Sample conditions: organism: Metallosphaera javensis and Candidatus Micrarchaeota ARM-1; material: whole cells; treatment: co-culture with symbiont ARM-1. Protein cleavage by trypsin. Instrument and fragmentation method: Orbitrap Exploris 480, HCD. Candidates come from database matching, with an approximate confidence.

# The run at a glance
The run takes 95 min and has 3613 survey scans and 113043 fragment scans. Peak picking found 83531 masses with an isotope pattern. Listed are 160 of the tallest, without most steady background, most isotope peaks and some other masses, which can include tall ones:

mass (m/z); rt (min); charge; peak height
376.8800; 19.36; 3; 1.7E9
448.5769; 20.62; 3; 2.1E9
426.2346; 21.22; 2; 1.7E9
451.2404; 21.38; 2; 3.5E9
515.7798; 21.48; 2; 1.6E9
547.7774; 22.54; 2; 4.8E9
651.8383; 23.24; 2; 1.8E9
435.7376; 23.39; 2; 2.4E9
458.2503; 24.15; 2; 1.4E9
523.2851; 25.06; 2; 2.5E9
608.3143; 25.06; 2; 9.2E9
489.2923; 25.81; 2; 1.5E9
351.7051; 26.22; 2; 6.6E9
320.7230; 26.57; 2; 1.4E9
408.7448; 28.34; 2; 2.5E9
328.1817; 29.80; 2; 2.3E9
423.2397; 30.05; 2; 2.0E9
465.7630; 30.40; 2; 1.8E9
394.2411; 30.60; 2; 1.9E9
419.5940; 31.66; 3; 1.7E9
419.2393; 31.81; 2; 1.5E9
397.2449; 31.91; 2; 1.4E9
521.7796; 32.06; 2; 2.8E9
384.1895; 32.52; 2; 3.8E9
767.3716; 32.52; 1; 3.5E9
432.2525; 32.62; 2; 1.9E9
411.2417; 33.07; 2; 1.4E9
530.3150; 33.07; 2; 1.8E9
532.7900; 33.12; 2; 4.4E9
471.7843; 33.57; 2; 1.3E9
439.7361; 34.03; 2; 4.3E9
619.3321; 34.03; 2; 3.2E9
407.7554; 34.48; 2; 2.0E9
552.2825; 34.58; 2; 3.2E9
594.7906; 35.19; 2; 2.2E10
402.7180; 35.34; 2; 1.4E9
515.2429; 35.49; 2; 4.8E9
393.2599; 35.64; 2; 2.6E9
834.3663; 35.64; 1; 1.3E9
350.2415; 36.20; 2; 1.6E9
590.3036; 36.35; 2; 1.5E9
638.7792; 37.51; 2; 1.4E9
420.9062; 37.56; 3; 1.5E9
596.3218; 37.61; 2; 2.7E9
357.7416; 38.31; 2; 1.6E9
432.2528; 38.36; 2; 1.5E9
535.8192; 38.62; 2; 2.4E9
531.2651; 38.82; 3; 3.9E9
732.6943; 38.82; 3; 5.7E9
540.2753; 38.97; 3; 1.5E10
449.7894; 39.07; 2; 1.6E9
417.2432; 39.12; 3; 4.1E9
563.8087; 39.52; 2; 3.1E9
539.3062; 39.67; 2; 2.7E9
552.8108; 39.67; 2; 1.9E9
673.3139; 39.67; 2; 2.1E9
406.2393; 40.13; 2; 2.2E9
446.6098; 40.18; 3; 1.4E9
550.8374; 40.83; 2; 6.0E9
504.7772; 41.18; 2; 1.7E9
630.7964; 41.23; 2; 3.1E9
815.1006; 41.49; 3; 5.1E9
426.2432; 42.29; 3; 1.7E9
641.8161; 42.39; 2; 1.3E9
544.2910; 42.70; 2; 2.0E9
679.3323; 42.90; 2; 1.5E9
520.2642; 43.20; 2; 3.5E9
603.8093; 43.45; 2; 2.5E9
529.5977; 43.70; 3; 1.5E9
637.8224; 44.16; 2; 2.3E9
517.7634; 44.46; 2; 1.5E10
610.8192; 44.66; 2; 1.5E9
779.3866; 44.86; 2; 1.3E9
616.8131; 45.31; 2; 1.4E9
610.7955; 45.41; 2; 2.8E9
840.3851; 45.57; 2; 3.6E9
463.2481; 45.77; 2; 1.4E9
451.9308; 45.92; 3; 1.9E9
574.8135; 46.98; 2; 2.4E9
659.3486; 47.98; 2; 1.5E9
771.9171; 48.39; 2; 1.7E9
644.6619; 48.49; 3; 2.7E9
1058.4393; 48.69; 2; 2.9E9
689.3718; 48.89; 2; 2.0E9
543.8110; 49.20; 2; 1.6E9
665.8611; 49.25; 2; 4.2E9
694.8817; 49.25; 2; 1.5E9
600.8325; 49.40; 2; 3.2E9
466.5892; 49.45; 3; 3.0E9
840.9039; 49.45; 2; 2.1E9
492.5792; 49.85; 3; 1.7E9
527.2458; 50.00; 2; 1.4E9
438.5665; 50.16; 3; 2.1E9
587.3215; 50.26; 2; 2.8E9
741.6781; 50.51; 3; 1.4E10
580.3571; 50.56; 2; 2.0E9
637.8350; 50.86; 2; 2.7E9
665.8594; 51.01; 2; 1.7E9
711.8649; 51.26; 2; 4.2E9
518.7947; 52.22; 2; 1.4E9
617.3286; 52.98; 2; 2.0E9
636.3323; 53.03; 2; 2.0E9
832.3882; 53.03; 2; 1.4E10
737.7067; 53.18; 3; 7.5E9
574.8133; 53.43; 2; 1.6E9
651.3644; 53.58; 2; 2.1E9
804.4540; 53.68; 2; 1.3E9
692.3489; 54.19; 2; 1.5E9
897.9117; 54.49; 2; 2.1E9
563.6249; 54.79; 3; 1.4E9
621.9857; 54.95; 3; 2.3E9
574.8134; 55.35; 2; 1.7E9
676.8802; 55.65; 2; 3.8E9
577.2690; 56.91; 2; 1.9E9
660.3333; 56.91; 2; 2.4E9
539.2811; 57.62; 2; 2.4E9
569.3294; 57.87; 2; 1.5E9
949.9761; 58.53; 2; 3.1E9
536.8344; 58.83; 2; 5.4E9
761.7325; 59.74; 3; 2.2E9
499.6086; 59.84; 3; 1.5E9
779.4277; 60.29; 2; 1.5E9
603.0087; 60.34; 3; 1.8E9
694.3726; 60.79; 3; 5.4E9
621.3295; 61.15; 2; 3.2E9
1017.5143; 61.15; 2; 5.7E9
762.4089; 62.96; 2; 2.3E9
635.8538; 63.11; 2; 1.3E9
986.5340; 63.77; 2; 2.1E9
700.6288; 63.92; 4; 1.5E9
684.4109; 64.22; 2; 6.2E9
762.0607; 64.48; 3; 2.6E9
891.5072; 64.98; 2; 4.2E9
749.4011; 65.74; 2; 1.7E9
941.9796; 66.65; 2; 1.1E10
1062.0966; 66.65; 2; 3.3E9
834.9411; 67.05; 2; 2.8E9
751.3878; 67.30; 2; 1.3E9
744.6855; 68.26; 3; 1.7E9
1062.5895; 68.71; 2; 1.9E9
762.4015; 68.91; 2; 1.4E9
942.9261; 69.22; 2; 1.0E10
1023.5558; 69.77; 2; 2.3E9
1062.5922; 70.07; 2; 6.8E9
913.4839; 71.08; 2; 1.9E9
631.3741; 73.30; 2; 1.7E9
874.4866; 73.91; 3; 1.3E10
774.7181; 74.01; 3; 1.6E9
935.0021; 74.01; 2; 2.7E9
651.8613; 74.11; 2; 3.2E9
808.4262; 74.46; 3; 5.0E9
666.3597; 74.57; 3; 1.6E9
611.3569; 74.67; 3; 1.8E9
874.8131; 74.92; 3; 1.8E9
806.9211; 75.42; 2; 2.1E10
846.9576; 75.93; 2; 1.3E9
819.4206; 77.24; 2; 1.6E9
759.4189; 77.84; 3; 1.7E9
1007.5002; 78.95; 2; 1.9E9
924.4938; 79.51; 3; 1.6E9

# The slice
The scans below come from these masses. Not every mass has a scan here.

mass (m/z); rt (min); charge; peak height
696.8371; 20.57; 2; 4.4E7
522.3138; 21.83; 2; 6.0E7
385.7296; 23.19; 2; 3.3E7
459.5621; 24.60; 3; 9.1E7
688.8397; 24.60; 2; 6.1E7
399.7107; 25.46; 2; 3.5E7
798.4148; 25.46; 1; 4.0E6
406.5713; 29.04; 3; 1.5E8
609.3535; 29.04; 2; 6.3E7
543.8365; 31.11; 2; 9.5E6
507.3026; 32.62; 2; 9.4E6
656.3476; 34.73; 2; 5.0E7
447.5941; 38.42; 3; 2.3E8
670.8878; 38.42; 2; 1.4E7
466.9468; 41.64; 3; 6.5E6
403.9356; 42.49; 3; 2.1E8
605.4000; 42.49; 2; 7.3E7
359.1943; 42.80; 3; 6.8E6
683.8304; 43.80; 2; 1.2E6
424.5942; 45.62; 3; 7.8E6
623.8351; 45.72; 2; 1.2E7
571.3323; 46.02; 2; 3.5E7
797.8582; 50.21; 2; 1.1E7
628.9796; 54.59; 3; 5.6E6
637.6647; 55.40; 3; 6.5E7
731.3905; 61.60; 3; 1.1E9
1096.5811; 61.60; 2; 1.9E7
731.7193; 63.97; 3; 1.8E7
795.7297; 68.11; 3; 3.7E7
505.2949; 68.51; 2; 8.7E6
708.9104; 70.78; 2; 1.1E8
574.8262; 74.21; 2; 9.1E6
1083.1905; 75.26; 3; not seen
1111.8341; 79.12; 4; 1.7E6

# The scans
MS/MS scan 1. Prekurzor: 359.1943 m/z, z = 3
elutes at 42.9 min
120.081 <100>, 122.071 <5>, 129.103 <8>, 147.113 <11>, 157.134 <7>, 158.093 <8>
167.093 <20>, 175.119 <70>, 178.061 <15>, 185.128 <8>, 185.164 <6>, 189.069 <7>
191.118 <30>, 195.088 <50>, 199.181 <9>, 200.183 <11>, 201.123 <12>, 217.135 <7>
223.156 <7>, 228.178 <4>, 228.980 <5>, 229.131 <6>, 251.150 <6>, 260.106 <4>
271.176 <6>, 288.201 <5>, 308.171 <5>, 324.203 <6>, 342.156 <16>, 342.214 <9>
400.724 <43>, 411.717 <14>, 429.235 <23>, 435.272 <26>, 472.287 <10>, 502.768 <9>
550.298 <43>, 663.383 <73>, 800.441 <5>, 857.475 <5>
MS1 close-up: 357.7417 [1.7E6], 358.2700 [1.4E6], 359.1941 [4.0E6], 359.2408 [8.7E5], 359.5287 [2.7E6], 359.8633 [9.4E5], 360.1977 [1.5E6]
Assignments: 120.081 F immonium | 158.093 y1-NH3 | 167.093 internal GH-CO | 175.119 y1 | 191.118 a2 | 195.088 internal GH | 223.156 internal HL-CO | 251.150 internal HL | 271.176 y2-NH3 | 288.201 y2 | 308.171 internal GHL | 342.156 internal FGH | 400.724 y6++ | 429.235 y7++ | 435.272 y3 | 502.768 y8++ | 550.298 y4 | 663.383 y5 | 800.441 y6
Peptide: AFGHLDFIR 0.99

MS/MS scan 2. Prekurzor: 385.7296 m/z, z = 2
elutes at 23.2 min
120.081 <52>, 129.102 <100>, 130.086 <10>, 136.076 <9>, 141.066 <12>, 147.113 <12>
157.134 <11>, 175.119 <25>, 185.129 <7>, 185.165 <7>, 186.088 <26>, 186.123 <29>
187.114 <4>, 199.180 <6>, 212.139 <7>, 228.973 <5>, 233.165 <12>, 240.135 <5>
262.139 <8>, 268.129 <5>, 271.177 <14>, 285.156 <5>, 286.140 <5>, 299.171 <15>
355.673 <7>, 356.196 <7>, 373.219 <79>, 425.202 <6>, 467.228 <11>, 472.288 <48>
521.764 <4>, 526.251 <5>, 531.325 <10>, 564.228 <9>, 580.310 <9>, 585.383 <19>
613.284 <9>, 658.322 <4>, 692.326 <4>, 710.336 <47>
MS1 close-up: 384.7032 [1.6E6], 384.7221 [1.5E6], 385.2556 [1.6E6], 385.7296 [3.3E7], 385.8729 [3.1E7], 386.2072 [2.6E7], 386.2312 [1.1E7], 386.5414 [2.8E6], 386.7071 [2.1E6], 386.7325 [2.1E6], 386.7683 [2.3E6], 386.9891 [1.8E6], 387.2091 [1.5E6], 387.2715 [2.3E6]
Assignments: 175.119 y1 | 186.088 b3 | 271.177 a4 | 299.171 b4 | 356.196 y3-NH3 | 373.219 y3 | 472.288 y4
Peptide: GGALVPTR 0.65

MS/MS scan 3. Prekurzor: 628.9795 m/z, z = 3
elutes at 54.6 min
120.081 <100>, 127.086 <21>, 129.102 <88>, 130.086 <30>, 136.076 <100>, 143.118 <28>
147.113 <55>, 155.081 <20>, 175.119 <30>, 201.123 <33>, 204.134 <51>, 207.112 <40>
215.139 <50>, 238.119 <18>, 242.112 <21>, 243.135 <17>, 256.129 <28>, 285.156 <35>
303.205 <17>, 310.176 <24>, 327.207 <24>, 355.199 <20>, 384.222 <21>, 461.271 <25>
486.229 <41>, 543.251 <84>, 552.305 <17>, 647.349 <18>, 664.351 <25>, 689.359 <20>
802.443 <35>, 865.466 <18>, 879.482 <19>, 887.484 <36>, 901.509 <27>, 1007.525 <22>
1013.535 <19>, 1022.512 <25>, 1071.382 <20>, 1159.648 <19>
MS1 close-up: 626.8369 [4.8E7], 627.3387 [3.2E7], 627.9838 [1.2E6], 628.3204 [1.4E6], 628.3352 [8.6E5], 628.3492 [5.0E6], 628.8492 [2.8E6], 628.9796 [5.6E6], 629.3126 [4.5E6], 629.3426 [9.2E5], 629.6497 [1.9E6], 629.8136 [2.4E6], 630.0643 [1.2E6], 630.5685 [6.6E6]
Assignments: 129.102 y1-H2O | 130.086 y1-NH3 | 136.076 Y immonium | 147.113 y1 | 310.176 y2 | 552.305 y4 | 879.482 y7
Peptide: M(ox)GEDSTKLQDIVELYK 0.90

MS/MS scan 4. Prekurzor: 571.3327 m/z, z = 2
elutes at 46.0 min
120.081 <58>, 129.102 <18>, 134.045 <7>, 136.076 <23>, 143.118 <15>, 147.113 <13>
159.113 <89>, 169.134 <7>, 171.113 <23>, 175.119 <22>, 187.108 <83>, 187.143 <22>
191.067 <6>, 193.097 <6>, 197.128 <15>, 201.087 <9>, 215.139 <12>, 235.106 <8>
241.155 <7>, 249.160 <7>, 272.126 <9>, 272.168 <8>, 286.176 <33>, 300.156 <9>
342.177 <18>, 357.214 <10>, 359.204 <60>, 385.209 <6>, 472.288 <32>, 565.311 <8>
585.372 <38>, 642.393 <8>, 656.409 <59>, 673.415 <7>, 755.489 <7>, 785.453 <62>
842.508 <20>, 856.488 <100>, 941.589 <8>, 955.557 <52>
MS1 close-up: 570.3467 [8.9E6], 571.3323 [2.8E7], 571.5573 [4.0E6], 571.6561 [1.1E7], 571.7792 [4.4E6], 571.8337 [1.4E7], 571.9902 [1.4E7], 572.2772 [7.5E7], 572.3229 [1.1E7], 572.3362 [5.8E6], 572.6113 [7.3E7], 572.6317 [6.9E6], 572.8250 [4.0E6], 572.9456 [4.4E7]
Assignments: 143.118 internal VA-CO | 159.113 a2 | 171.113 internal VA | 175.119 y1 | 187.108 b2 | 201.087 internal AE | 272.126 internal AEA | 286.176 b3 | 300.156 internal VAE | 342.177 y3-NH3 | 357.214 b4 | 359.204 y3 | 385.209 internal AEAL | 472.288 y4 | 585.372 y5 | 656.409 y6 | 785.453 y7 | 856.488 y8 | 955.557 y9
Peptide: SVVAEALIPSR 0.99

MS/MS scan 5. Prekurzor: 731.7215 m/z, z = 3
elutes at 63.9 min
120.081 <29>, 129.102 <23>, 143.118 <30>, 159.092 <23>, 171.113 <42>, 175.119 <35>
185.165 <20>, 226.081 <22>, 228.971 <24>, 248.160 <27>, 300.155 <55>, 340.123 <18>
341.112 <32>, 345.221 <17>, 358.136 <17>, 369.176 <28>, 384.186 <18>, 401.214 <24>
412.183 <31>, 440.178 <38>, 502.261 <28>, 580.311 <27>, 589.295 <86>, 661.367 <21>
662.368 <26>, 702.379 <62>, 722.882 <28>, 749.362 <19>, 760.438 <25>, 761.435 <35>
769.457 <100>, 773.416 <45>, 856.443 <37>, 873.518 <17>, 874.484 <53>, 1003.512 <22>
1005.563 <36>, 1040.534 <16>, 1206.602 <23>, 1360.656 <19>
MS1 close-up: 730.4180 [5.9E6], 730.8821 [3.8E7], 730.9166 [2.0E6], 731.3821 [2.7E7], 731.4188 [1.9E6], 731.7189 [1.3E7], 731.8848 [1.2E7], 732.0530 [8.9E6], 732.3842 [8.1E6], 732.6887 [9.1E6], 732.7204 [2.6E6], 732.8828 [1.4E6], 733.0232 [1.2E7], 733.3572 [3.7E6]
Assignments: 143.118 a2 | 171.113 b2 | 175.119 y1 | 300.155 b3 | 384.186 y3-NH3 | 401.214 y3 | 502.261 y4 | 589.295 y5 | 702.379 y6 | 749.362 y13++ | 773.416 y7 | 1003.512 y18-NH3++ | 1040.534 y19++ | 1206.602 b11 | 1360.656 y12
Peptide: IGEILGLHEDQ(deam)LTALSTPER 0.95

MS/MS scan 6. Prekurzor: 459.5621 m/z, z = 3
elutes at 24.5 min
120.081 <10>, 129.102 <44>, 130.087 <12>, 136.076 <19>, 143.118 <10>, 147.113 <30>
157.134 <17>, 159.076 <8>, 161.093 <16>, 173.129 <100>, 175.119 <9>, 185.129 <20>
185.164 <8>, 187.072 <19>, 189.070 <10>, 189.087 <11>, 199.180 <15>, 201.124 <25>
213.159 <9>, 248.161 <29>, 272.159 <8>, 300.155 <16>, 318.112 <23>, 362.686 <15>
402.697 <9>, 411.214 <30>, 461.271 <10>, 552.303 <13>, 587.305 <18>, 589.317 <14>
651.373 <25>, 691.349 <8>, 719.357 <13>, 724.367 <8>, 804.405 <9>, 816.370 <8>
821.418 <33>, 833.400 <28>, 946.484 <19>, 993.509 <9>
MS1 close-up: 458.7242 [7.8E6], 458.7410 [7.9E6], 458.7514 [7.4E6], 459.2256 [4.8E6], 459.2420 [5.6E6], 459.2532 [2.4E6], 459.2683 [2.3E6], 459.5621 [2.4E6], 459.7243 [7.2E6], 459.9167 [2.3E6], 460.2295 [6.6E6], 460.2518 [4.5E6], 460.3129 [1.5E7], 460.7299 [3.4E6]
Assignments: 129.102 y1-H2O | 130.087 y1-NH3 | 147.113 y1 | 189.070 b2 | 300.155 internal GEI | 318.112 b3 | 461.271 y4 | 719.357 y6 | 816.370 y7-NH3 | 833.400 y7 | 946.484 y8
Peptide: MGEIINEEDAKK 0.99

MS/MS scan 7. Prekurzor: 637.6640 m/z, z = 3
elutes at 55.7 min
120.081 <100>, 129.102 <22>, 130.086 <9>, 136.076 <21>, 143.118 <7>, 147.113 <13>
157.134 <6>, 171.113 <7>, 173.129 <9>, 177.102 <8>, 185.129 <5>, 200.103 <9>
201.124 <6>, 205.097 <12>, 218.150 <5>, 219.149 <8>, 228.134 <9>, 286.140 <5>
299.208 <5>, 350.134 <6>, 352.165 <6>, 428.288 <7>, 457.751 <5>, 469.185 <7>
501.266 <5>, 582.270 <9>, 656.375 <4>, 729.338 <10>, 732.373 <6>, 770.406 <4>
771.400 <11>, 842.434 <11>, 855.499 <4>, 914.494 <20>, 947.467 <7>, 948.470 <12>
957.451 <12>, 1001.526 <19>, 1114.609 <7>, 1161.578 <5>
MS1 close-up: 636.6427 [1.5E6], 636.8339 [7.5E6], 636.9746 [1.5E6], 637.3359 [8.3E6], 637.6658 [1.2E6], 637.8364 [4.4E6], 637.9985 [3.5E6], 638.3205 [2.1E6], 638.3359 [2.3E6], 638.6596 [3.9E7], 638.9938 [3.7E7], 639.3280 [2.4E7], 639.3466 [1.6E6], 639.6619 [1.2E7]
Assignments: 120.081 F immonium | 129.102 y1-H2O | 130.086 y1-NH3 | 147.113 y1 | 157.134 internal LA-CO | 185.129 internal LA | 428.288 y4 | 469.185 b4 | 582.270 b5 | 656.375 y6 | 729.338 b6 | 770.406 y7 | 842.434 b7 | 957.451 b8
Peptide: MAHEIFIDLANNNPALK 0.98

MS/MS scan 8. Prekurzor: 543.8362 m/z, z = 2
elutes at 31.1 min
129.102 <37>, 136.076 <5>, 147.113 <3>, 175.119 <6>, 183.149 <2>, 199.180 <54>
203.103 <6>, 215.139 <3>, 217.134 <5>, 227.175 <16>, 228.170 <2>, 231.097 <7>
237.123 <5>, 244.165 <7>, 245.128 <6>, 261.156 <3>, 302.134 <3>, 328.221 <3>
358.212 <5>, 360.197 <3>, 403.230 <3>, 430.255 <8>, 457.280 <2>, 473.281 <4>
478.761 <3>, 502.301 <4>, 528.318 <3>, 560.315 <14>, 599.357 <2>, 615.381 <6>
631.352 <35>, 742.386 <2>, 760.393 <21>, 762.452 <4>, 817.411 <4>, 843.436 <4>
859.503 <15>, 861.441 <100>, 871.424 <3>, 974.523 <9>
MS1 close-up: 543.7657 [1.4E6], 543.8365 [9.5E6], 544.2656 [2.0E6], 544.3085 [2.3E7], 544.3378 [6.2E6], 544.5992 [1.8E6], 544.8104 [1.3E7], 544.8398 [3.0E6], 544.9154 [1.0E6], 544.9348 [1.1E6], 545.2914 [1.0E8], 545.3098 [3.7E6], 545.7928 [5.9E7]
Assignments: 129.102 y1-H2O | 147.113 y1 | 228.170 b2 | 261.156 y2 | 403.230 y4 | 430.255 y8++ | 502.301 y5 | 615.381 y6 | 762.452 y7 | 859.503 y8
Peptide: KVPFLVAANK 0.90

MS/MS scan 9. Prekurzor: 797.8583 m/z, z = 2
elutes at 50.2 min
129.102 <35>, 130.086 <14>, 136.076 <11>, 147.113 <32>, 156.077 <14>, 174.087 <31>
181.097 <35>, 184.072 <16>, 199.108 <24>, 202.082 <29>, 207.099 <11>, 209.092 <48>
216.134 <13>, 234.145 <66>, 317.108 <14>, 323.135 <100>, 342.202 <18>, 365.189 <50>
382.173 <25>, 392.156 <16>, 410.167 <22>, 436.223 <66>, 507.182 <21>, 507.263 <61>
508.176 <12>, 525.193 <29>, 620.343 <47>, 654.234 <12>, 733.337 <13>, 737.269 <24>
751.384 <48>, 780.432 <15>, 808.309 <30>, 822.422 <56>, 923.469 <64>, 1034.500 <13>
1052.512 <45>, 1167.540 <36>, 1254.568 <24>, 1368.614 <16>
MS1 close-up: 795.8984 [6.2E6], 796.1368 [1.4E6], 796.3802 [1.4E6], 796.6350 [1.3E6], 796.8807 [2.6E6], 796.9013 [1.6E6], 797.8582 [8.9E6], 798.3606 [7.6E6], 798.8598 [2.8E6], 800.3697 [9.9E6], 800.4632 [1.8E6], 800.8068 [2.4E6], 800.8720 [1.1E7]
Assignments: 129.102 y1-H2O | 130.086 y1-NH3 | 147.113 y1 | 174.087 internal NS-CO | 184.072 internal NS-H2O | 199.108 a2 | 202.082 internal NS | 209.092 b2-H2O | 216.134 y2-H2O | 234.145 y2 | 317.108 internal NSD | 323.135 b3-H2O | 365.189 y3 | 410.167 b4-H2O | 436.223 y4 | 507.263 y5 | 525.193 b5-H2O | 620.343 y6 | 654.234 b6-H2O | 733.337 y14++ | 751.384 y7 | 822.422 y8 | 923.469 y9 | 1034.500 y10-H2O | 1052.512 y10 | 1167.540 y11 | 1254.568 y12 | 1368.614 y13
Peptide: EPNSDETAMLAAMSK 0.99

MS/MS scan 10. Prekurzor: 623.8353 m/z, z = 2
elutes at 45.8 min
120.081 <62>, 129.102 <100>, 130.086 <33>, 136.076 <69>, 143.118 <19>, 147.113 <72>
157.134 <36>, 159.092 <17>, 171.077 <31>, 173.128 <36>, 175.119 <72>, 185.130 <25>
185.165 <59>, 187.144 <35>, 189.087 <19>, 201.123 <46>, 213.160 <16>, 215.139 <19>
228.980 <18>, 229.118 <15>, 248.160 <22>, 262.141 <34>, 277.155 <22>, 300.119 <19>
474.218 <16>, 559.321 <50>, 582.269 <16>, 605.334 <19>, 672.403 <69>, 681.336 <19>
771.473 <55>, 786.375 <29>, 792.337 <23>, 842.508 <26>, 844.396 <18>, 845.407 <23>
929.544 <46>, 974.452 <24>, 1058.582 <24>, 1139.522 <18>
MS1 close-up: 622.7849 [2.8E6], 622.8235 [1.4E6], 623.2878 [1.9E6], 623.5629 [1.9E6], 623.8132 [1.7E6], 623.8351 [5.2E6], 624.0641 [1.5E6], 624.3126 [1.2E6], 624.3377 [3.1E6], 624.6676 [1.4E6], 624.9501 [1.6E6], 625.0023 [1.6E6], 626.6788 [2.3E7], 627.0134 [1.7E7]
Assignments: 171.077 b2-H2O | 175.119 y1 | 189.087 b2 | 300.119 b3-H2O | 559.321 y5 | 672.403 y6 | 771.473 y7 | 842.508 y8 | 929.544 y9 | 1058.582 y10
Peptide: STESAVIAVVN(deam)R 0.95

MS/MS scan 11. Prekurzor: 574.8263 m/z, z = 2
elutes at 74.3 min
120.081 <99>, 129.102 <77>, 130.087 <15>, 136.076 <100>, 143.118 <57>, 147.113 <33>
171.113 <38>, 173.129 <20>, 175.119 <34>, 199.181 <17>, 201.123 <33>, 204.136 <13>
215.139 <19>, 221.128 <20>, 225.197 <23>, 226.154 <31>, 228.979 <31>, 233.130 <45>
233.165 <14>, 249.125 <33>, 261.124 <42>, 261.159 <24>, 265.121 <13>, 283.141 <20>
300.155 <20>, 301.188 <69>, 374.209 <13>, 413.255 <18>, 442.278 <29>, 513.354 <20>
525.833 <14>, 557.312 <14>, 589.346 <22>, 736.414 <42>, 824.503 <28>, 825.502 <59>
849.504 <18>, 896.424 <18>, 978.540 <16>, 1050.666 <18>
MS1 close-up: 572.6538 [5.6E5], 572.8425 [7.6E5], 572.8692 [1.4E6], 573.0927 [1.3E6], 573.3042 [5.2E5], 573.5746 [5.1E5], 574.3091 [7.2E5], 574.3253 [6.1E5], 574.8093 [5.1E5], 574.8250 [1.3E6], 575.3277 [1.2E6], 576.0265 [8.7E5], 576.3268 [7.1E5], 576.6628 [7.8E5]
Assignments: 120.081 F immonium | 143.118 a2 | 171.113 b2 | 175.119 y1 | 300.155 b3 | 442.278 y4 | 589.346 y5 | 736.414 y6 | 849.504 y7 | 978.540 y8
Peptide: GIELFFPLGR 0.99

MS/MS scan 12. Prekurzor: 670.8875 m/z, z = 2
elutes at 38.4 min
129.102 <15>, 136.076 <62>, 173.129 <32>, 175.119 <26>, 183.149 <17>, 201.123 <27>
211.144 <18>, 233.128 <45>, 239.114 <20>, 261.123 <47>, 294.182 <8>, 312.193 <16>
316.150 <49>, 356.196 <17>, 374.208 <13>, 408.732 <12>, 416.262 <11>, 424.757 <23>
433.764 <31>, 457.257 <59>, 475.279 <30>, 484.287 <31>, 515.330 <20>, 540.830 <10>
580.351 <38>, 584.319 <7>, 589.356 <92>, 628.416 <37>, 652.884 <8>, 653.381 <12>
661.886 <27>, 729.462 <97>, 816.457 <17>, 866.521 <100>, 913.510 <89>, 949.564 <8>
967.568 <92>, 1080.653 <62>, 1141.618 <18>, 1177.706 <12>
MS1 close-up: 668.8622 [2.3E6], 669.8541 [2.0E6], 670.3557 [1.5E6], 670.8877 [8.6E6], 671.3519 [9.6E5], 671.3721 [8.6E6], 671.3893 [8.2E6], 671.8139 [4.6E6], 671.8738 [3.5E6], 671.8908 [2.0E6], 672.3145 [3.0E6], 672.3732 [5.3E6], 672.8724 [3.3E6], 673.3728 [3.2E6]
Assignments: -
Peptide: unknown

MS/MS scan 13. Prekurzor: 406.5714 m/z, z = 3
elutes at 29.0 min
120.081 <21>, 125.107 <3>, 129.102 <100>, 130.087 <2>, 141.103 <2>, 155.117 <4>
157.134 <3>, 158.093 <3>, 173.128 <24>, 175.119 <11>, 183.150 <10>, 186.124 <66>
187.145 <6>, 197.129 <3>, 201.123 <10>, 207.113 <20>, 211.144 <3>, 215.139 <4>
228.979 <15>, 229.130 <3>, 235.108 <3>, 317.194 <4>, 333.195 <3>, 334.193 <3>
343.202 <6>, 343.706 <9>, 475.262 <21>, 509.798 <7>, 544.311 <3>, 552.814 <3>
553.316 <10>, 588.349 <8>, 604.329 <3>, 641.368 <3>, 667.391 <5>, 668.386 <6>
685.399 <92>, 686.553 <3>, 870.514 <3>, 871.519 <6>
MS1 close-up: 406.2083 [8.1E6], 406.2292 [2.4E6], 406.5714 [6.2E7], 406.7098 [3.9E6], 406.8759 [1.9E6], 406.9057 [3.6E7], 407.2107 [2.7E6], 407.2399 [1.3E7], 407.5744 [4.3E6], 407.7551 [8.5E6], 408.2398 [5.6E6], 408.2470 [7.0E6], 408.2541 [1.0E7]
Assignments: 120.081 F immonium | 158.093 y1-NH3 | 173.128 a2 | 175.119 y1 | 183.150 internal PI-CO | 186.124 internal GK | 201.123 b2 | 207.113 internal SF-CO | 211.144 internal PI | 229.130 y2-NH3 | 235.108 internal SF | 317.194 y3 | 333.195 internal FGK | 334.193 y7-H2O++ | 343.202 y7++ | 475.262 y5 | 552.814 y11++ | 588.349 y6 | 667.391 y7-H2O | 685.399 y7 | 870.514 y9
Peptide: LSFGKPIGTAAR 0.99

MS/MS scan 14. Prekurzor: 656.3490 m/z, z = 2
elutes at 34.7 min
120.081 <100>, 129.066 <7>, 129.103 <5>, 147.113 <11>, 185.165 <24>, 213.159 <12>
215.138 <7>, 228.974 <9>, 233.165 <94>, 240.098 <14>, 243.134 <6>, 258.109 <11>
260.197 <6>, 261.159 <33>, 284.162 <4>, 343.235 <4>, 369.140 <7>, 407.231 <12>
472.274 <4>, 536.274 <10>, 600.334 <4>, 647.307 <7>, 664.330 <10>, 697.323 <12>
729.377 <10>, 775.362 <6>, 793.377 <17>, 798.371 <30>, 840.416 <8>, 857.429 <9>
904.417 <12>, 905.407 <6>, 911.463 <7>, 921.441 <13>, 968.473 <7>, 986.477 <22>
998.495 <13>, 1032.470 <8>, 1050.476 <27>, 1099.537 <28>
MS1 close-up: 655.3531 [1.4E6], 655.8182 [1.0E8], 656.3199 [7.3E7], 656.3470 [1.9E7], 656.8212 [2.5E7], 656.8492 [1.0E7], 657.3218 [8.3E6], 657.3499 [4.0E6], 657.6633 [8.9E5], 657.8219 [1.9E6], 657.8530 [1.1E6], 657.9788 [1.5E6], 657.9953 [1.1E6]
Assignments: 185.165 a2 | 213.159 b2 | 697.323 y6 | 798.371 y7 | 911.463 y8 | 998.495 y9 | 1099.537 y10
Peptide: LVTSITSYSGQR 0.90

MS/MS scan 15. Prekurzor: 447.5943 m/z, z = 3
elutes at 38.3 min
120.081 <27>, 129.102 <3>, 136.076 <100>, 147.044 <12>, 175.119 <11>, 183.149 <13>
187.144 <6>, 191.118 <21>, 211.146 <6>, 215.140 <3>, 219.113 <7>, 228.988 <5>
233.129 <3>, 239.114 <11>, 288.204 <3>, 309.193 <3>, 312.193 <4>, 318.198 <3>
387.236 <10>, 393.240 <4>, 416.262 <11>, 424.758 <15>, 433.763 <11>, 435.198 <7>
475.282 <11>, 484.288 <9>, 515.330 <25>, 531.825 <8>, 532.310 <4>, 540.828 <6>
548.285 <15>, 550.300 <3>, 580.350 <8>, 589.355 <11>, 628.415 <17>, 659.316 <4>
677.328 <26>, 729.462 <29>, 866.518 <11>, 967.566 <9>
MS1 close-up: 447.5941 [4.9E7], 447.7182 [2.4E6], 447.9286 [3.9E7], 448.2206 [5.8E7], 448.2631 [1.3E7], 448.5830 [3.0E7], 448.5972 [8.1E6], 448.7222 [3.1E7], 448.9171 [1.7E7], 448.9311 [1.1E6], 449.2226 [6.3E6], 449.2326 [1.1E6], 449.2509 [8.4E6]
Assignments: -
Peptide: no confident match

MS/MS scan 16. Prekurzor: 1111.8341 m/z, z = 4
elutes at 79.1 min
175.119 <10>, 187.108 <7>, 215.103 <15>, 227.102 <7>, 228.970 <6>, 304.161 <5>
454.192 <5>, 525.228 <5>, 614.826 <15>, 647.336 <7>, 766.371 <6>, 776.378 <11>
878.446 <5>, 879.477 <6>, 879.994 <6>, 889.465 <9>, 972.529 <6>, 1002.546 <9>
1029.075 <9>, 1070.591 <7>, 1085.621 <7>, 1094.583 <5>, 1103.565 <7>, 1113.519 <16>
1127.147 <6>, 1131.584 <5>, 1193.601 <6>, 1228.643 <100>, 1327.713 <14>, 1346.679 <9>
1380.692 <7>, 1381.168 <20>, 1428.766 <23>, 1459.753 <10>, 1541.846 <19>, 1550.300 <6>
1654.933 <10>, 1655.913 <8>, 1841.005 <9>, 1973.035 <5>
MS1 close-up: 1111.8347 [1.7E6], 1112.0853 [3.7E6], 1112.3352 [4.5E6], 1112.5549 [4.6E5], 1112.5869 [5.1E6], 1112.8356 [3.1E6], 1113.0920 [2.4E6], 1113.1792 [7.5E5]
Assignments: 175.119 y1 | 187.108 a2 | 215.103 b2 | 227.102 internal PE | 304.161 y2 | 614.826 y10++ | 647.336 y5 | 776.378 y6 | 889.465 y7 | 1002.546 y8 | 1131.584 y9 | 1228.643 y10 | 1327.713 y11 | 1428.766 y12 | 1541.846 y13 | 1550.300 b27-H2O++ | 1654.933 y14 | 1841.005 y15
Peptide: VDENM(ox)EILVTRPVGELTPINVHMWLLTVPELLETLEER 0.55; else VDENMEILVTRPVGELTPINVHM(ox)WLLTVPELLETLEER 0.30
The peaks do not settle the modification site.

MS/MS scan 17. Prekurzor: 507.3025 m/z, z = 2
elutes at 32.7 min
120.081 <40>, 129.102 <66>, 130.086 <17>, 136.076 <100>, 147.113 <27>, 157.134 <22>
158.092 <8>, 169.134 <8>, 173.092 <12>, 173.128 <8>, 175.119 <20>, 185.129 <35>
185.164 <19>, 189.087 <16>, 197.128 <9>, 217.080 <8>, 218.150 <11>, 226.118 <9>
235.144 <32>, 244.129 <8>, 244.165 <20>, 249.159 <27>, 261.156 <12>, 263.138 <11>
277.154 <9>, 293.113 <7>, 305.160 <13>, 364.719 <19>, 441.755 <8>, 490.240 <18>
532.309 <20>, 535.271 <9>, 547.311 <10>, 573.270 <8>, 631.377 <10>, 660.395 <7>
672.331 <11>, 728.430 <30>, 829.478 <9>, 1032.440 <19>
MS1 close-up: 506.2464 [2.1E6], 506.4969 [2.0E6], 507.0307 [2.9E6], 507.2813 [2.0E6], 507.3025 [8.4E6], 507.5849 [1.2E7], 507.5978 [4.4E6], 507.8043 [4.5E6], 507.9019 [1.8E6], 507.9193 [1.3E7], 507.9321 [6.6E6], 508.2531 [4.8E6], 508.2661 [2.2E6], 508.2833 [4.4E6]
Assignments: 129.102 y1-H2O | 130.086 y1-NH3 | 147.113 y1 | 157.134 a2 | 185.129 b2 | 244.129 y2-NH3 | 261.156 y2 | 364.719 y7++ | 441.755 y9-H2O++ | 532.309 y5 | 631.377 y6 | 728.430 y7 | 829.478 y8
Peptide: IATPVSALNK 0.99

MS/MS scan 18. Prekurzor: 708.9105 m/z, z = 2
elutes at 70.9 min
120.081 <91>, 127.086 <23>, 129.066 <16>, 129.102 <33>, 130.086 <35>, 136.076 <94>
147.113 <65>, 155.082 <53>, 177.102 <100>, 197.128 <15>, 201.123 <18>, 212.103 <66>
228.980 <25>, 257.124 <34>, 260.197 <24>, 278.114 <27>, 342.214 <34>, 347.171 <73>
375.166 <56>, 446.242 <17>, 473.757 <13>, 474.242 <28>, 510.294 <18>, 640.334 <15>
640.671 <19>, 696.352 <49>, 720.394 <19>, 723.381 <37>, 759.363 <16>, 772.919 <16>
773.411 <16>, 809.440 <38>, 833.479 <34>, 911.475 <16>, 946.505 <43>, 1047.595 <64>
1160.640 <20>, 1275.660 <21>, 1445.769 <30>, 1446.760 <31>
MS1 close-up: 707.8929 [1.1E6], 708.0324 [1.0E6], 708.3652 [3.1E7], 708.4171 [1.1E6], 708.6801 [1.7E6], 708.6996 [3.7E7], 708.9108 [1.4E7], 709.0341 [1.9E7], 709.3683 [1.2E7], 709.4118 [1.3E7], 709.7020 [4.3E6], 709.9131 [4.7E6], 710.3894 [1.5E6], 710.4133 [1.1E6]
Assignments: 129.066 b2 | 129.102 y1-H2O | 130.086 y1-NH3 | 147.113 y1 | 257.124 b4 | 720.394 y6 | 833.479 y7
Peptide: GAAGITILTLEVMK 0.90
Probable second peptide in the scan: GFPGGYVGLDLTHLGESYIK [z=3] - 260.197 y2 | 510.294 y4 | 696.352 y6 | 809.440 y7 | 1275.660 y11 | 1445.769 y13

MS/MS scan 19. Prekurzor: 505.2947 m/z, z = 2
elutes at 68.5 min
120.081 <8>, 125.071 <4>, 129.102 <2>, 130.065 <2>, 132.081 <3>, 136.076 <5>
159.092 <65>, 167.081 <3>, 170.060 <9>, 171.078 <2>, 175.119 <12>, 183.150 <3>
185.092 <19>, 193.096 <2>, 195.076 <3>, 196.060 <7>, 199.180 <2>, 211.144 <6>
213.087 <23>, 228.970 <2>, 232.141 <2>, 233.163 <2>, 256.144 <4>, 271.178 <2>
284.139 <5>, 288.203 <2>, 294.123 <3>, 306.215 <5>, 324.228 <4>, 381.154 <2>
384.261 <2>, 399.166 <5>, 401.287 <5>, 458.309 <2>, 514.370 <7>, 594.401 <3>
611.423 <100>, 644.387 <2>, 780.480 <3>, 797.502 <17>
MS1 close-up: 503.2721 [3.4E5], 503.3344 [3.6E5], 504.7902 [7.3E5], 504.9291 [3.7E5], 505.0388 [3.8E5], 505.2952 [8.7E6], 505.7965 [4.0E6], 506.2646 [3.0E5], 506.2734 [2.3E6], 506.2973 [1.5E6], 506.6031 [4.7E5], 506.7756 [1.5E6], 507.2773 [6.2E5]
Assignments: 159.092 W immonium | 175.119 y1 | 183.150 internal PL-CO | 185.092 a2 | 195.076 b2-H2O | 211.144 internal PL | 213.087 b2 | 256.144 internal PW-CO | 271.178 y2-NH3 | 284.139 internal PW | 288.203 y2 | 306.215 y5++ | 324.228 internal PLI | 381.154 b3-H2O | 384.261 y3-NH3 | 399.166 b3 | 401.287 y3 | 514.370 y4 | 594.401 y5-NH3 | 611.423 y5 | 780.480 y6-NH3 | 797.502 y6
Peptide: DPWPLILR 0.99

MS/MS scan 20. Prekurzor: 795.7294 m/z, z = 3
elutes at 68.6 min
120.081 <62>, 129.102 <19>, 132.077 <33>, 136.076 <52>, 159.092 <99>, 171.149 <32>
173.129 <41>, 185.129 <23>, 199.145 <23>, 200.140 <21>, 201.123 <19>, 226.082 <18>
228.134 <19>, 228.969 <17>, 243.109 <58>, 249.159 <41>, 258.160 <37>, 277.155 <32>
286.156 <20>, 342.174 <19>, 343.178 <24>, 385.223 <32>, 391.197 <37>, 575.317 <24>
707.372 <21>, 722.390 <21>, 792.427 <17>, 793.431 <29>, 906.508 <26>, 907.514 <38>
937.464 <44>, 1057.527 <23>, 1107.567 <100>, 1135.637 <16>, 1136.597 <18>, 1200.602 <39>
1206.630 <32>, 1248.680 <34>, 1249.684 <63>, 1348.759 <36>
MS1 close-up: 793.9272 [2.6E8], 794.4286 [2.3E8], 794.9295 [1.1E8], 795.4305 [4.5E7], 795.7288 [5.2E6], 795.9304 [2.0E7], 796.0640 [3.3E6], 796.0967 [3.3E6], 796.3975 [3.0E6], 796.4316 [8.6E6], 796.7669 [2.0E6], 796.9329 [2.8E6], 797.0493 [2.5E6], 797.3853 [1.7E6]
Assignments: 120.081 F immonium | 129.102 y1-H2O | 173.129 a2 | 201.123 b2 | 1057.527 y11
Peptide: TVFAFAQDFTSIGGTLGETHASK 0.60

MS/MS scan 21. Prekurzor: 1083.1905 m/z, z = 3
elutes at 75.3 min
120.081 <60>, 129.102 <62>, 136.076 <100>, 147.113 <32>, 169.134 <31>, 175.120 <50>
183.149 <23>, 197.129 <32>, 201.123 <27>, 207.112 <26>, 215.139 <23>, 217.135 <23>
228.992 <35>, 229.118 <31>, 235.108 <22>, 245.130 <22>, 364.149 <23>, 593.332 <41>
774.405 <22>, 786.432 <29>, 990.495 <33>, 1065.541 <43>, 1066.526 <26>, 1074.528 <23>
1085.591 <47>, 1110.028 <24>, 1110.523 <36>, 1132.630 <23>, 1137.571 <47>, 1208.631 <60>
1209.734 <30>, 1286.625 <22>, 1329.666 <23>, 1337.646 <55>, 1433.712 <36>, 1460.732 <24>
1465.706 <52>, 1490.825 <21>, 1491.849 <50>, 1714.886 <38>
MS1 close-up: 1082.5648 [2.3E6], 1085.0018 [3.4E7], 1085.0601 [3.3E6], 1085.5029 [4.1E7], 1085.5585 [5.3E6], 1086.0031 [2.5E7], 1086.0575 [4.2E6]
Assignments: 120.081 F immonium | 136.076 Y immonium | 175.120 y1 | 207.112 a2 | 235.108 b2 | 364.149 b3 | 1286.625 y12 | 1433.712 y13 | 1714.886 y16
Peptide: AYEVEGITYTYNEPAIFAEFAHDTGVLAR 0.60

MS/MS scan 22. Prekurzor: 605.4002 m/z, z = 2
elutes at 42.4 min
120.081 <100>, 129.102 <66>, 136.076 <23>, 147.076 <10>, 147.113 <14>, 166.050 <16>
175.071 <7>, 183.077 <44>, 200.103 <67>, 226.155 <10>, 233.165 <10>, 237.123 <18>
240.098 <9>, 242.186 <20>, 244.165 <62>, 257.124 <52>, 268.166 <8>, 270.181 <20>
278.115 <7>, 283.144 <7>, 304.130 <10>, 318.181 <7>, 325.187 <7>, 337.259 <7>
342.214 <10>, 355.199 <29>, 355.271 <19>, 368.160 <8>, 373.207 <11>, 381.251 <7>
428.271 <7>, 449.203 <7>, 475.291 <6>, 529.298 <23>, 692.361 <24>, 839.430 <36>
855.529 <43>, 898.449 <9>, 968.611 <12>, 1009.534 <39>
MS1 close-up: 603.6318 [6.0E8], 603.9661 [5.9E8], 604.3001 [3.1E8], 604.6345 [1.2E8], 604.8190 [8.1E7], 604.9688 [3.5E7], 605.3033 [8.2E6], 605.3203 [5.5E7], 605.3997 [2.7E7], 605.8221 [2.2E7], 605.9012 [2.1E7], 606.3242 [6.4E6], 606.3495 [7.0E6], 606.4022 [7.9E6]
Assignments: 129.102 y1-H2O | 147.113 y1 | 242.186 b2 | 337.259 b3-H2O | 355.271 b3 | 428.271 y8++ | 475.291 y4 | 855.529 y8 | 968.611 y9
Peptide: LKLPAVITVQK 0.90

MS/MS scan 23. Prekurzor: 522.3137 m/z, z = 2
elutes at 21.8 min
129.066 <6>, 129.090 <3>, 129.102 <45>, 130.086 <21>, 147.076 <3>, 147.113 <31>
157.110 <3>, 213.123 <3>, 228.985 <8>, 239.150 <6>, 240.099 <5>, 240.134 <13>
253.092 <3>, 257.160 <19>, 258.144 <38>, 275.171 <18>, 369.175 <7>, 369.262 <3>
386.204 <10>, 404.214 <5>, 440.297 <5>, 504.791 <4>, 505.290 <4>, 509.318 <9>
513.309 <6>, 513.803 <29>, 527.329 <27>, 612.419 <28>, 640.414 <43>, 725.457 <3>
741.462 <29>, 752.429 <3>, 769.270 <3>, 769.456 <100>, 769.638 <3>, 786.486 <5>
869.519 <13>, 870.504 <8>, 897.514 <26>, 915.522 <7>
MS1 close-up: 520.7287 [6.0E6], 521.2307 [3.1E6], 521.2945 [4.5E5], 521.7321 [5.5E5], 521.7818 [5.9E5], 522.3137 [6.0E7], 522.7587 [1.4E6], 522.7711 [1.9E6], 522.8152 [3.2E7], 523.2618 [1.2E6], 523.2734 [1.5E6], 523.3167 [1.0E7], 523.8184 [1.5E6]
Assignments: 129.102 y1-H2O | 130.086 y1-NH3 | 147.113 y1 | 257.160 y2-H2O | 258.144 y2-NH3 | 275.171 y2 | 369.262 b3 | 386.204 y3-H2O | 404.214 y3 | 440.297 b4 | 509.318 b5-H2O | 513.309 precursor-H2O++ | 513.803 precursor-NH3++ | 527.329 b5 | 612.419 a6 | 640.414 b6 | 741.462 a7 | 752.429 b7-NH3 | 769.456 b7 | 869.519 a8 | 897.514 b8
Peptide: RLVASIEQK 0.99

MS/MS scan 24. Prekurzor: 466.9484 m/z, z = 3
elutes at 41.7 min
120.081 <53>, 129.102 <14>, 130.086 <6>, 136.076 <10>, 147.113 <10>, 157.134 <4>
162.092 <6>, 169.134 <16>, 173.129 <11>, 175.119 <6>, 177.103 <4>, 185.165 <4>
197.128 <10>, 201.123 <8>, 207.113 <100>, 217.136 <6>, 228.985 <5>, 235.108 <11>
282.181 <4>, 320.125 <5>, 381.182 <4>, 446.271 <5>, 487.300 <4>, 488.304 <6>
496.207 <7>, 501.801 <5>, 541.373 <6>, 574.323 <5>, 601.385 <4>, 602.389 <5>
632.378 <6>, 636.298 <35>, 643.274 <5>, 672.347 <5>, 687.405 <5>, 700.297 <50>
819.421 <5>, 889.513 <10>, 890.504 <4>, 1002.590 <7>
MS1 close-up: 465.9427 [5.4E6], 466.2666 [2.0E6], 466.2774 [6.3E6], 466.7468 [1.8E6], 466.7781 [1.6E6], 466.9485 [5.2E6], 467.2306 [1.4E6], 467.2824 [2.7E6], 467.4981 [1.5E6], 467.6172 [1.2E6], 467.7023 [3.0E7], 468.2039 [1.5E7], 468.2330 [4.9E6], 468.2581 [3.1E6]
Assignments: 129.102 y1-H2O | 130.086 y1-NH3 | 147.113 y1 | 501.801 y9++ | 632.378 y5 | 889.513 y8 | 1002.590 y9
Peptide: VSPLIGSLSEIRK 0.90

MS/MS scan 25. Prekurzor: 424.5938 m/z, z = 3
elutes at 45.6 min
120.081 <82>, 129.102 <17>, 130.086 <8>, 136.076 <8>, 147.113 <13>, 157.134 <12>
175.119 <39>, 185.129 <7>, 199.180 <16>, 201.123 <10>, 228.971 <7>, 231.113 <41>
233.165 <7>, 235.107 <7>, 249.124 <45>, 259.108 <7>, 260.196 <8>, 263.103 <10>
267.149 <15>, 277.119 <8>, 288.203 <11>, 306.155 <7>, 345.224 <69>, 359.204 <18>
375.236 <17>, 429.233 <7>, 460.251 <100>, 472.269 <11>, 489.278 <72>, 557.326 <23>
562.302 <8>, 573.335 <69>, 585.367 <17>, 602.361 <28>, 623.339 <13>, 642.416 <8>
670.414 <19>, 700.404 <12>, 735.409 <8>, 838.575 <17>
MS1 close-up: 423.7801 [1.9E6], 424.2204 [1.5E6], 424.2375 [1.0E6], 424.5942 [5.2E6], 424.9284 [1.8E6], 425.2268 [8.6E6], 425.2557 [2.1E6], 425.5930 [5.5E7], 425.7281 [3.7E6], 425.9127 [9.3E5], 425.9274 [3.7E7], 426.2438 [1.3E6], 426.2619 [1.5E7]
Assignments: 175.119 y1 | 288.203 y2 | 375.236 y3 | 429.233 internal IVSE | 489.278 y4 | 557.326 b5 | 602.361 y5 | 642.416 a6 | 670.414 b6
Peptide: KIVSEILNSIR 0.99

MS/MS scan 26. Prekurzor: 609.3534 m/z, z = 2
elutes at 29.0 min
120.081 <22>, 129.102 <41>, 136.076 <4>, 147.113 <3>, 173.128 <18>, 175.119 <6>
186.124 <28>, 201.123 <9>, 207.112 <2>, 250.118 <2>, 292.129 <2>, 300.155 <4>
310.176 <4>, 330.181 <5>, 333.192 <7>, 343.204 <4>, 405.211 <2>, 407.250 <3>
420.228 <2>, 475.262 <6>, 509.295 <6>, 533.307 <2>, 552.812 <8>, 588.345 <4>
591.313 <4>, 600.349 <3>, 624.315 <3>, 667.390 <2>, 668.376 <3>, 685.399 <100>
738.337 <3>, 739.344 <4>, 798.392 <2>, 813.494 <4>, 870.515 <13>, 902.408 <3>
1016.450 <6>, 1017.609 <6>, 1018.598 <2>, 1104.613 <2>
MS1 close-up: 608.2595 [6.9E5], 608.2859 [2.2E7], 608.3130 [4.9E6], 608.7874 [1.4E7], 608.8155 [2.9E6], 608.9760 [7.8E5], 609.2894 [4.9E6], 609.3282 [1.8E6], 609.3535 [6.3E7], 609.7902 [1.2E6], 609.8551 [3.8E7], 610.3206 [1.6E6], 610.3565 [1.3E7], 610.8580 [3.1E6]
Same neutral mass as scan 13, in a different charge state and at about the same time. Recurring here: scan 13's b2, y1, y5, y6, y7, y7++, y9 and y11++.
Assignments: 120.081 F immonium | 173.128 a2 | 175.119 y1 | 186.124 internal GK | 201.123 b2 | 292.129 internal SFG | 330.181 b3-H2O | 333.192 internal FGK | 343.204 y7++ | 405.211 b4 | 407.250 y8++ | 475.262 y5 | 509.295 y10++ | 533.307 b5 | 552.812 y11++ | 588.345 y6 | 600.349 precursor-H2O++ | 667.390 y7-H2O | 668.376 y7-NH3 | 685.399 y7 | 813.494 y8 | 870.515 y9 | 1104.613 y11
Peptide: LSFGKPIGTAAR 0.99

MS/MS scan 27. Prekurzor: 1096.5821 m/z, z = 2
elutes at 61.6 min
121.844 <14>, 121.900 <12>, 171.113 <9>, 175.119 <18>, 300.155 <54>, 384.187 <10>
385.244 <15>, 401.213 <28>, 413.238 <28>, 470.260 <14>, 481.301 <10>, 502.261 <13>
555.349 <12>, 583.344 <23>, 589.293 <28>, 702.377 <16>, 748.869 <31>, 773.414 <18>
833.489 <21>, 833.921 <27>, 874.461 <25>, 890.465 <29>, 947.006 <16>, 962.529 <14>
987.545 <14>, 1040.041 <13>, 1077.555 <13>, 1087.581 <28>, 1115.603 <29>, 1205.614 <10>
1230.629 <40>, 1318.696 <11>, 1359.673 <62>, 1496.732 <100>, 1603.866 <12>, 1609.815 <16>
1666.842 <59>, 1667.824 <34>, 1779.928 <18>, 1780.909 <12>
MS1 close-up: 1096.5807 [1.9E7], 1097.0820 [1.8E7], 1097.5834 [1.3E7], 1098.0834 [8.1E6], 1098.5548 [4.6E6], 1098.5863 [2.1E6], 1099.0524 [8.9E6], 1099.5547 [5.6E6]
Against scan 5, the neutral mass is about 0.99 Da lighter. Shared peaks include scan 5's b2, b3, y1, y3, y4, y5, y6 and y7. Moved by the same mass, divided by the ion's charge: scan 5's b11 to 1205.614, y12 to 1359.673, y13++ to 748.869, y19++ to 1040.041.
Assignments: 171.113 b2 | 175.119 y1 | 300.155 b3 | 384.187 y3-NH3 | 385.244 a4 | 401.213 y3 | 413.238 b4 | 502.261 y4 | 555.349 a6 | 583.344 b6 | 589.293 y5 | 702.377 y6 | 748.869 y13++ | 773.414 y7 | 833.489 b8 | 833.921 y15++ | 874.461 y8 | 890.465 y16++ | 947.006 y17++ | 962.529 b9 | 987.545 y9 | 1040.041 y19++ | 1077.555 b10 | 1087.581 precursor-H2O++ | 1115.603 y10 | 1205.614 b11 | 1230.629 y11 | 1318.696 b12 | 1359.673 y12 | 1496.732 y13 | 1603.866 b15 | 1609.815 y14 | 1666.842 y15 | 1779.928 y16
Peptide: IGEILGLHEDQLTALSTPER 0.99

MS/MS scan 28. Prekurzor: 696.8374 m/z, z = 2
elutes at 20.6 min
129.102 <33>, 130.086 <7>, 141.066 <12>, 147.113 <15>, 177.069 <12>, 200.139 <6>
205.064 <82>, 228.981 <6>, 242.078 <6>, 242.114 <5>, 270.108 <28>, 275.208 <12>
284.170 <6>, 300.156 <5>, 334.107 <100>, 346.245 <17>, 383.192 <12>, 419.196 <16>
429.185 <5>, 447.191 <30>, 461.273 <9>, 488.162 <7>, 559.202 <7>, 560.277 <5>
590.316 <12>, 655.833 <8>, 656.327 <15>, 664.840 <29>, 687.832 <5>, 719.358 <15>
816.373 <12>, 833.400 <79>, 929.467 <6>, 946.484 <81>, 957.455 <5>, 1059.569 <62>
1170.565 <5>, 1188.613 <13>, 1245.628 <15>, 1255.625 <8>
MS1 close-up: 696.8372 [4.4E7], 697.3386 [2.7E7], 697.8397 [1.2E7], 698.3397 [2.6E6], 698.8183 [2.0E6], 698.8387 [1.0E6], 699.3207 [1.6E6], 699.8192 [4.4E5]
Compared with scan 6, the neutral mass is about 16.00 Da heavier. Recurring here: that scan's y1, y4, y6, y7 and y8. Shifted by that mass: that scan's b2 to 205.064, b3 to 334.107.
Assignments: 129.102 y1-H2O | 130.086 y1-NH3 | 141.066 b2-CH4SO | 147.113 y1 | 177.069 a2 | 200.139 internal AK | 205.064 b2 | 270.108 b3-CH4SO | 275.208 y2 | 300.156 internal GEI | 334.107 b3 | 346.245 y3 | 383.192 b4-CH4SO | 419.196 a4 | 429.185 b4-H2O | 447.191 b4 | 461.273 y4 | 488.162 internal NEED | 560.277 b5 | 590.316 y5 | 664.840 precursor-CH4SO++ | 687.832 precursor-H2O++ | 719.358 y6 | 816.373 y7-NH3 | 833.400 y7 | 929.467 y8-NH3 | 946.484 y8 | 1059.569 y9 | 1188.613 y10 | 1245.628 y11
Peptide: M(ox)GEIINEEDAKK 0.99

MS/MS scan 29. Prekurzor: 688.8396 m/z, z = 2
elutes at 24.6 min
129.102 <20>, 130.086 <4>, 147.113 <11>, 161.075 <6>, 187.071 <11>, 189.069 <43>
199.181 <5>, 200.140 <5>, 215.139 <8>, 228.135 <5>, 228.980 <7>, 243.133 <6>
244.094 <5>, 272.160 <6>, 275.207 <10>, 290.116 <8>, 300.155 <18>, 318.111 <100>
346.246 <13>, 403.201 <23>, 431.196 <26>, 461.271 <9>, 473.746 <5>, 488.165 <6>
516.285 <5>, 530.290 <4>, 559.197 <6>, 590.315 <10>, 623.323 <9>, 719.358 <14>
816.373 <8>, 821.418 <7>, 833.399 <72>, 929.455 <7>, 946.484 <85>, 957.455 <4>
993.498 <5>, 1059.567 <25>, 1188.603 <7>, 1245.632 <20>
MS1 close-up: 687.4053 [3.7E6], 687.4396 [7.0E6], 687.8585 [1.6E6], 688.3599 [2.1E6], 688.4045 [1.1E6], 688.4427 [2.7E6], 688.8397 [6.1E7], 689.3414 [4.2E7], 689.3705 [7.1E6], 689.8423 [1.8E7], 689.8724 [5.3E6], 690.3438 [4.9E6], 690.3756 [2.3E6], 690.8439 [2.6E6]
The same neutral mass as scan 6, in a different charge state and at about the same time. Shared peaks include scan 6's b2, b3, y1, y4, y6, y7 and y8.
Assignments: 129.102 y1-H2O | 130.086 y1-NH3 | 147.113 y1 | 161.075 a2 | 187.071 internal GE | 189.069 b2 | 200.140 internal AK | 215.139 internal EI-CO | 228.135 internal IN | 243.133 internal EI | 244.094 internal NE | 275.207 y2 | 290.116 a3 | 300.155 internal GEI | 318.111 b3 | 346.246 y3 | 403.201 a4 | 431.196 b4 | 461.271 y4 | 473.746 y8++ | 488.165 internal NEED | 530.290 y9++ | 590.315 y5 | 623.323 y11++ | 719.358 y6 | 816.373 y7-NH3 | 833.399 y7 | 929.455 y8-NH3 | 946.484 y8 | 1059.567 y9 | 1188.603 y10 | 1245.632 y11
Peptide: MGEIINEEDAKK 0.99

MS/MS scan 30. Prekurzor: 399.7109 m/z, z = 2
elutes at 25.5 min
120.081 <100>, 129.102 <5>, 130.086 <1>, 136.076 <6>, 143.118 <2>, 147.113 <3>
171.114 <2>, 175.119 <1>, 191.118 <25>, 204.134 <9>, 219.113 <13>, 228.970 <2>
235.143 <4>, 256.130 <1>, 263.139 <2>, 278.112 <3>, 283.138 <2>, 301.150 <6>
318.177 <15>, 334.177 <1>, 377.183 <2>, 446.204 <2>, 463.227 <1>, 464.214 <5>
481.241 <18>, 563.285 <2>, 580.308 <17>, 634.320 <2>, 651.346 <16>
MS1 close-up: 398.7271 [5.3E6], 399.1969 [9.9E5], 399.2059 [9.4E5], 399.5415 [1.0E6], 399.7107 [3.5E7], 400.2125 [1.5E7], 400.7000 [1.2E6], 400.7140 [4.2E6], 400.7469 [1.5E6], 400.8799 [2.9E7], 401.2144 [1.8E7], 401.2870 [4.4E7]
Assignments: 120.081 F immonium | 129.102 y1-H2O | 130.086 y1-NH3 | 136.076 Y immonium | 143.118 internal AV-CO | 147.113 y1 | 171.114 internal AV | 191.118 a2 | 204.134 y2 | 219.113 b2 | 235.143 internal VY-CO | 263.139 internal VY | 278.112 internal YN | 301.150 y3-NH3 | 318.177 b3 | 334.177 internal AVY | 377.183 internal VYN | 463.227 y4-H2O | 464.214 y4-NH3 | 481.241 b4 | 563.285 y5-NH3 | 580.308 y5 | 634.320 y6-NH3 | 651.346 y6
Peptide: FAVYNGK 0.99

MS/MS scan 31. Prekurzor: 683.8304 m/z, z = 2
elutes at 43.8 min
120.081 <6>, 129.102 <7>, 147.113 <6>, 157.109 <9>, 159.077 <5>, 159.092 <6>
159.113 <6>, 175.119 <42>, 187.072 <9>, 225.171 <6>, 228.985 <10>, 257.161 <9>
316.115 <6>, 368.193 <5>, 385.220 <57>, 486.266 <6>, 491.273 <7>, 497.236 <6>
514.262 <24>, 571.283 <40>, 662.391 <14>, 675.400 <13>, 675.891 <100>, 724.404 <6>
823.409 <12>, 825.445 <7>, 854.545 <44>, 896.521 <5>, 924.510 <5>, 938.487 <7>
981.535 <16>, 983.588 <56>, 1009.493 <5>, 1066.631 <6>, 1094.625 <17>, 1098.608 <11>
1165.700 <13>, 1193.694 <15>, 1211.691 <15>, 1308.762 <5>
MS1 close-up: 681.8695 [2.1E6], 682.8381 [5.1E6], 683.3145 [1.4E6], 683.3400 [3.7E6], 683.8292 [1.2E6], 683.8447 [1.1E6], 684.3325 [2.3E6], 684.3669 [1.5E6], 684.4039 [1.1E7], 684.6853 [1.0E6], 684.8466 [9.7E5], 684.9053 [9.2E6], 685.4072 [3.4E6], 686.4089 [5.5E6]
Assignments: 120.081 F immonium | 129.102 y1-H2O | 147.113 y1 | 159.092 W immonium | 159.113 a2 | 823.409 y7 | 1009.493 y8
Peptide: VSGNWGYAHFTK 0.65

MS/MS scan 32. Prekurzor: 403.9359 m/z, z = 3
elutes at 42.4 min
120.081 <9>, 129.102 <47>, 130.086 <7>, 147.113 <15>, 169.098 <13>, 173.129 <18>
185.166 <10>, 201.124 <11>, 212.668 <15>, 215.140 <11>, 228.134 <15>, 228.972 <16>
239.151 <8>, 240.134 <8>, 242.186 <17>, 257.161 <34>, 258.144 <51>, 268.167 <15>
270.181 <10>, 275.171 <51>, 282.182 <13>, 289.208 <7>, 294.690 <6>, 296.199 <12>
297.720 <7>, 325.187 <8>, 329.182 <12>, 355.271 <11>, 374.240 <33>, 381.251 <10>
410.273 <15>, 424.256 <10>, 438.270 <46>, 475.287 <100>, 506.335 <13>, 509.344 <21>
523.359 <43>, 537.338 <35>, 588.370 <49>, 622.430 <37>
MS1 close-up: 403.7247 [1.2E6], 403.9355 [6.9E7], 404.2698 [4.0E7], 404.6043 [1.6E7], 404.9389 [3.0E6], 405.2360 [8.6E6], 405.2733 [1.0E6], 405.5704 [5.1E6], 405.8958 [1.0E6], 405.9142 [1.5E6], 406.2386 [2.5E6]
Same neutral mass as scan 22, in a different charge state and at about the same time. Recurring here: that scan's b2, b3, y1 and y4.
Assignments: 129.102 y1-H2O | 130.086 y1-NH3 | 147.113 y1 | 169.098 internal PA | 173.129 internal TV-CO | 201.124 internal TV | 215.140 internal IT | 228.134 internal VQ | 242.186 b2 | 257.161 y2-H2O | 258.144 y2-NH3 | 268.167 internal PAV | 275.171 y2 | 282.182 internal LPA | 294.690 y5++ | 329.182 internal TVQ | 355.271 b3 | 374.240 y3 | 381.251 internal LPAV | 410.273 b8-NH3++ | 475.287 y4 | 506.335 b5-NH3 | 523.359 b5 | 588.370 y5 | 622.430 b6
Peptide: LKLPAVITVQK 0.99

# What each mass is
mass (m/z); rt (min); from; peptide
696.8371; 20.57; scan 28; M(ox)GEIINEEDAKK
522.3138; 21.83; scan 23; RLVASIEQK
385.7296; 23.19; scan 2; GGALVPTR (uncertain)
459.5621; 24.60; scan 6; MGEIINEEDAKK
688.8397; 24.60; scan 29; MGEIINEEDAKK
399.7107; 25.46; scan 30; FAVYNGK
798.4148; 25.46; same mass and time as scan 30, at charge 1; FAVYNGK
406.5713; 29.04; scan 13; LSFGKPIGTAAR
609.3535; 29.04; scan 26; LSFGKPIGTAAR
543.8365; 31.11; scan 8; KVPFLVAANK
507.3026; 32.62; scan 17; IATPVSALNK
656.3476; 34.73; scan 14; LVTSITSYSGQR
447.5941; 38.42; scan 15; no label
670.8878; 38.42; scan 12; no label
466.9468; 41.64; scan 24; VSPLIGSLSEIRK
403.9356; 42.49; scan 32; LKLPAVITVQK
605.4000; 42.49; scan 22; LKLPAVITVQK
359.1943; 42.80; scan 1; AFGHLDFIR
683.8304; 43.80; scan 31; VSGNWGYAHFTK (uncertain)
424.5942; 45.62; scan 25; KIVSEILNSIR
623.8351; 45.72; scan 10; STESAVIAVVN(deam)R
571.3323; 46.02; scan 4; SVVAEALIPSR
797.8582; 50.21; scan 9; EPNSDETAMLAAMSK
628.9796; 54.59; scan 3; M(ox)GEDSTKLQDIVELYK
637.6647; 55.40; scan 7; MAHEIFIDLANNNPALK
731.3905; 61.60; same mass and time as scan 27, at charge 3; IGEILGLHEDQLTALSTPER
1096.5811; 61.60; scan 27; IGEILGLHEDQLTALSTPER
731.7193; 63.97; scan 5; IGEILGLHEDQ(deam)LTALSTPER
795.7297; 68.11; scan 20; TVFAFAQDFTSIGGTLGETHASK (uncertain)
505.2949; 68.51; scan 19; DPWPLILR
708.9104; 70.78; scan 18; GAAGITILTLEVMK
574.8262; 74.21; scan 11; GIELFFPLGR
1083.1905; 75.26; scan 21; AYEVEGITYTYNEPAIFAEFAHDTGVLAR (uncertain)
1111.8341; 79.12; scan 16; VDENM(ox)EILVTRPVGELTPINVHMWLLTVPELLETLEER (site uncertain)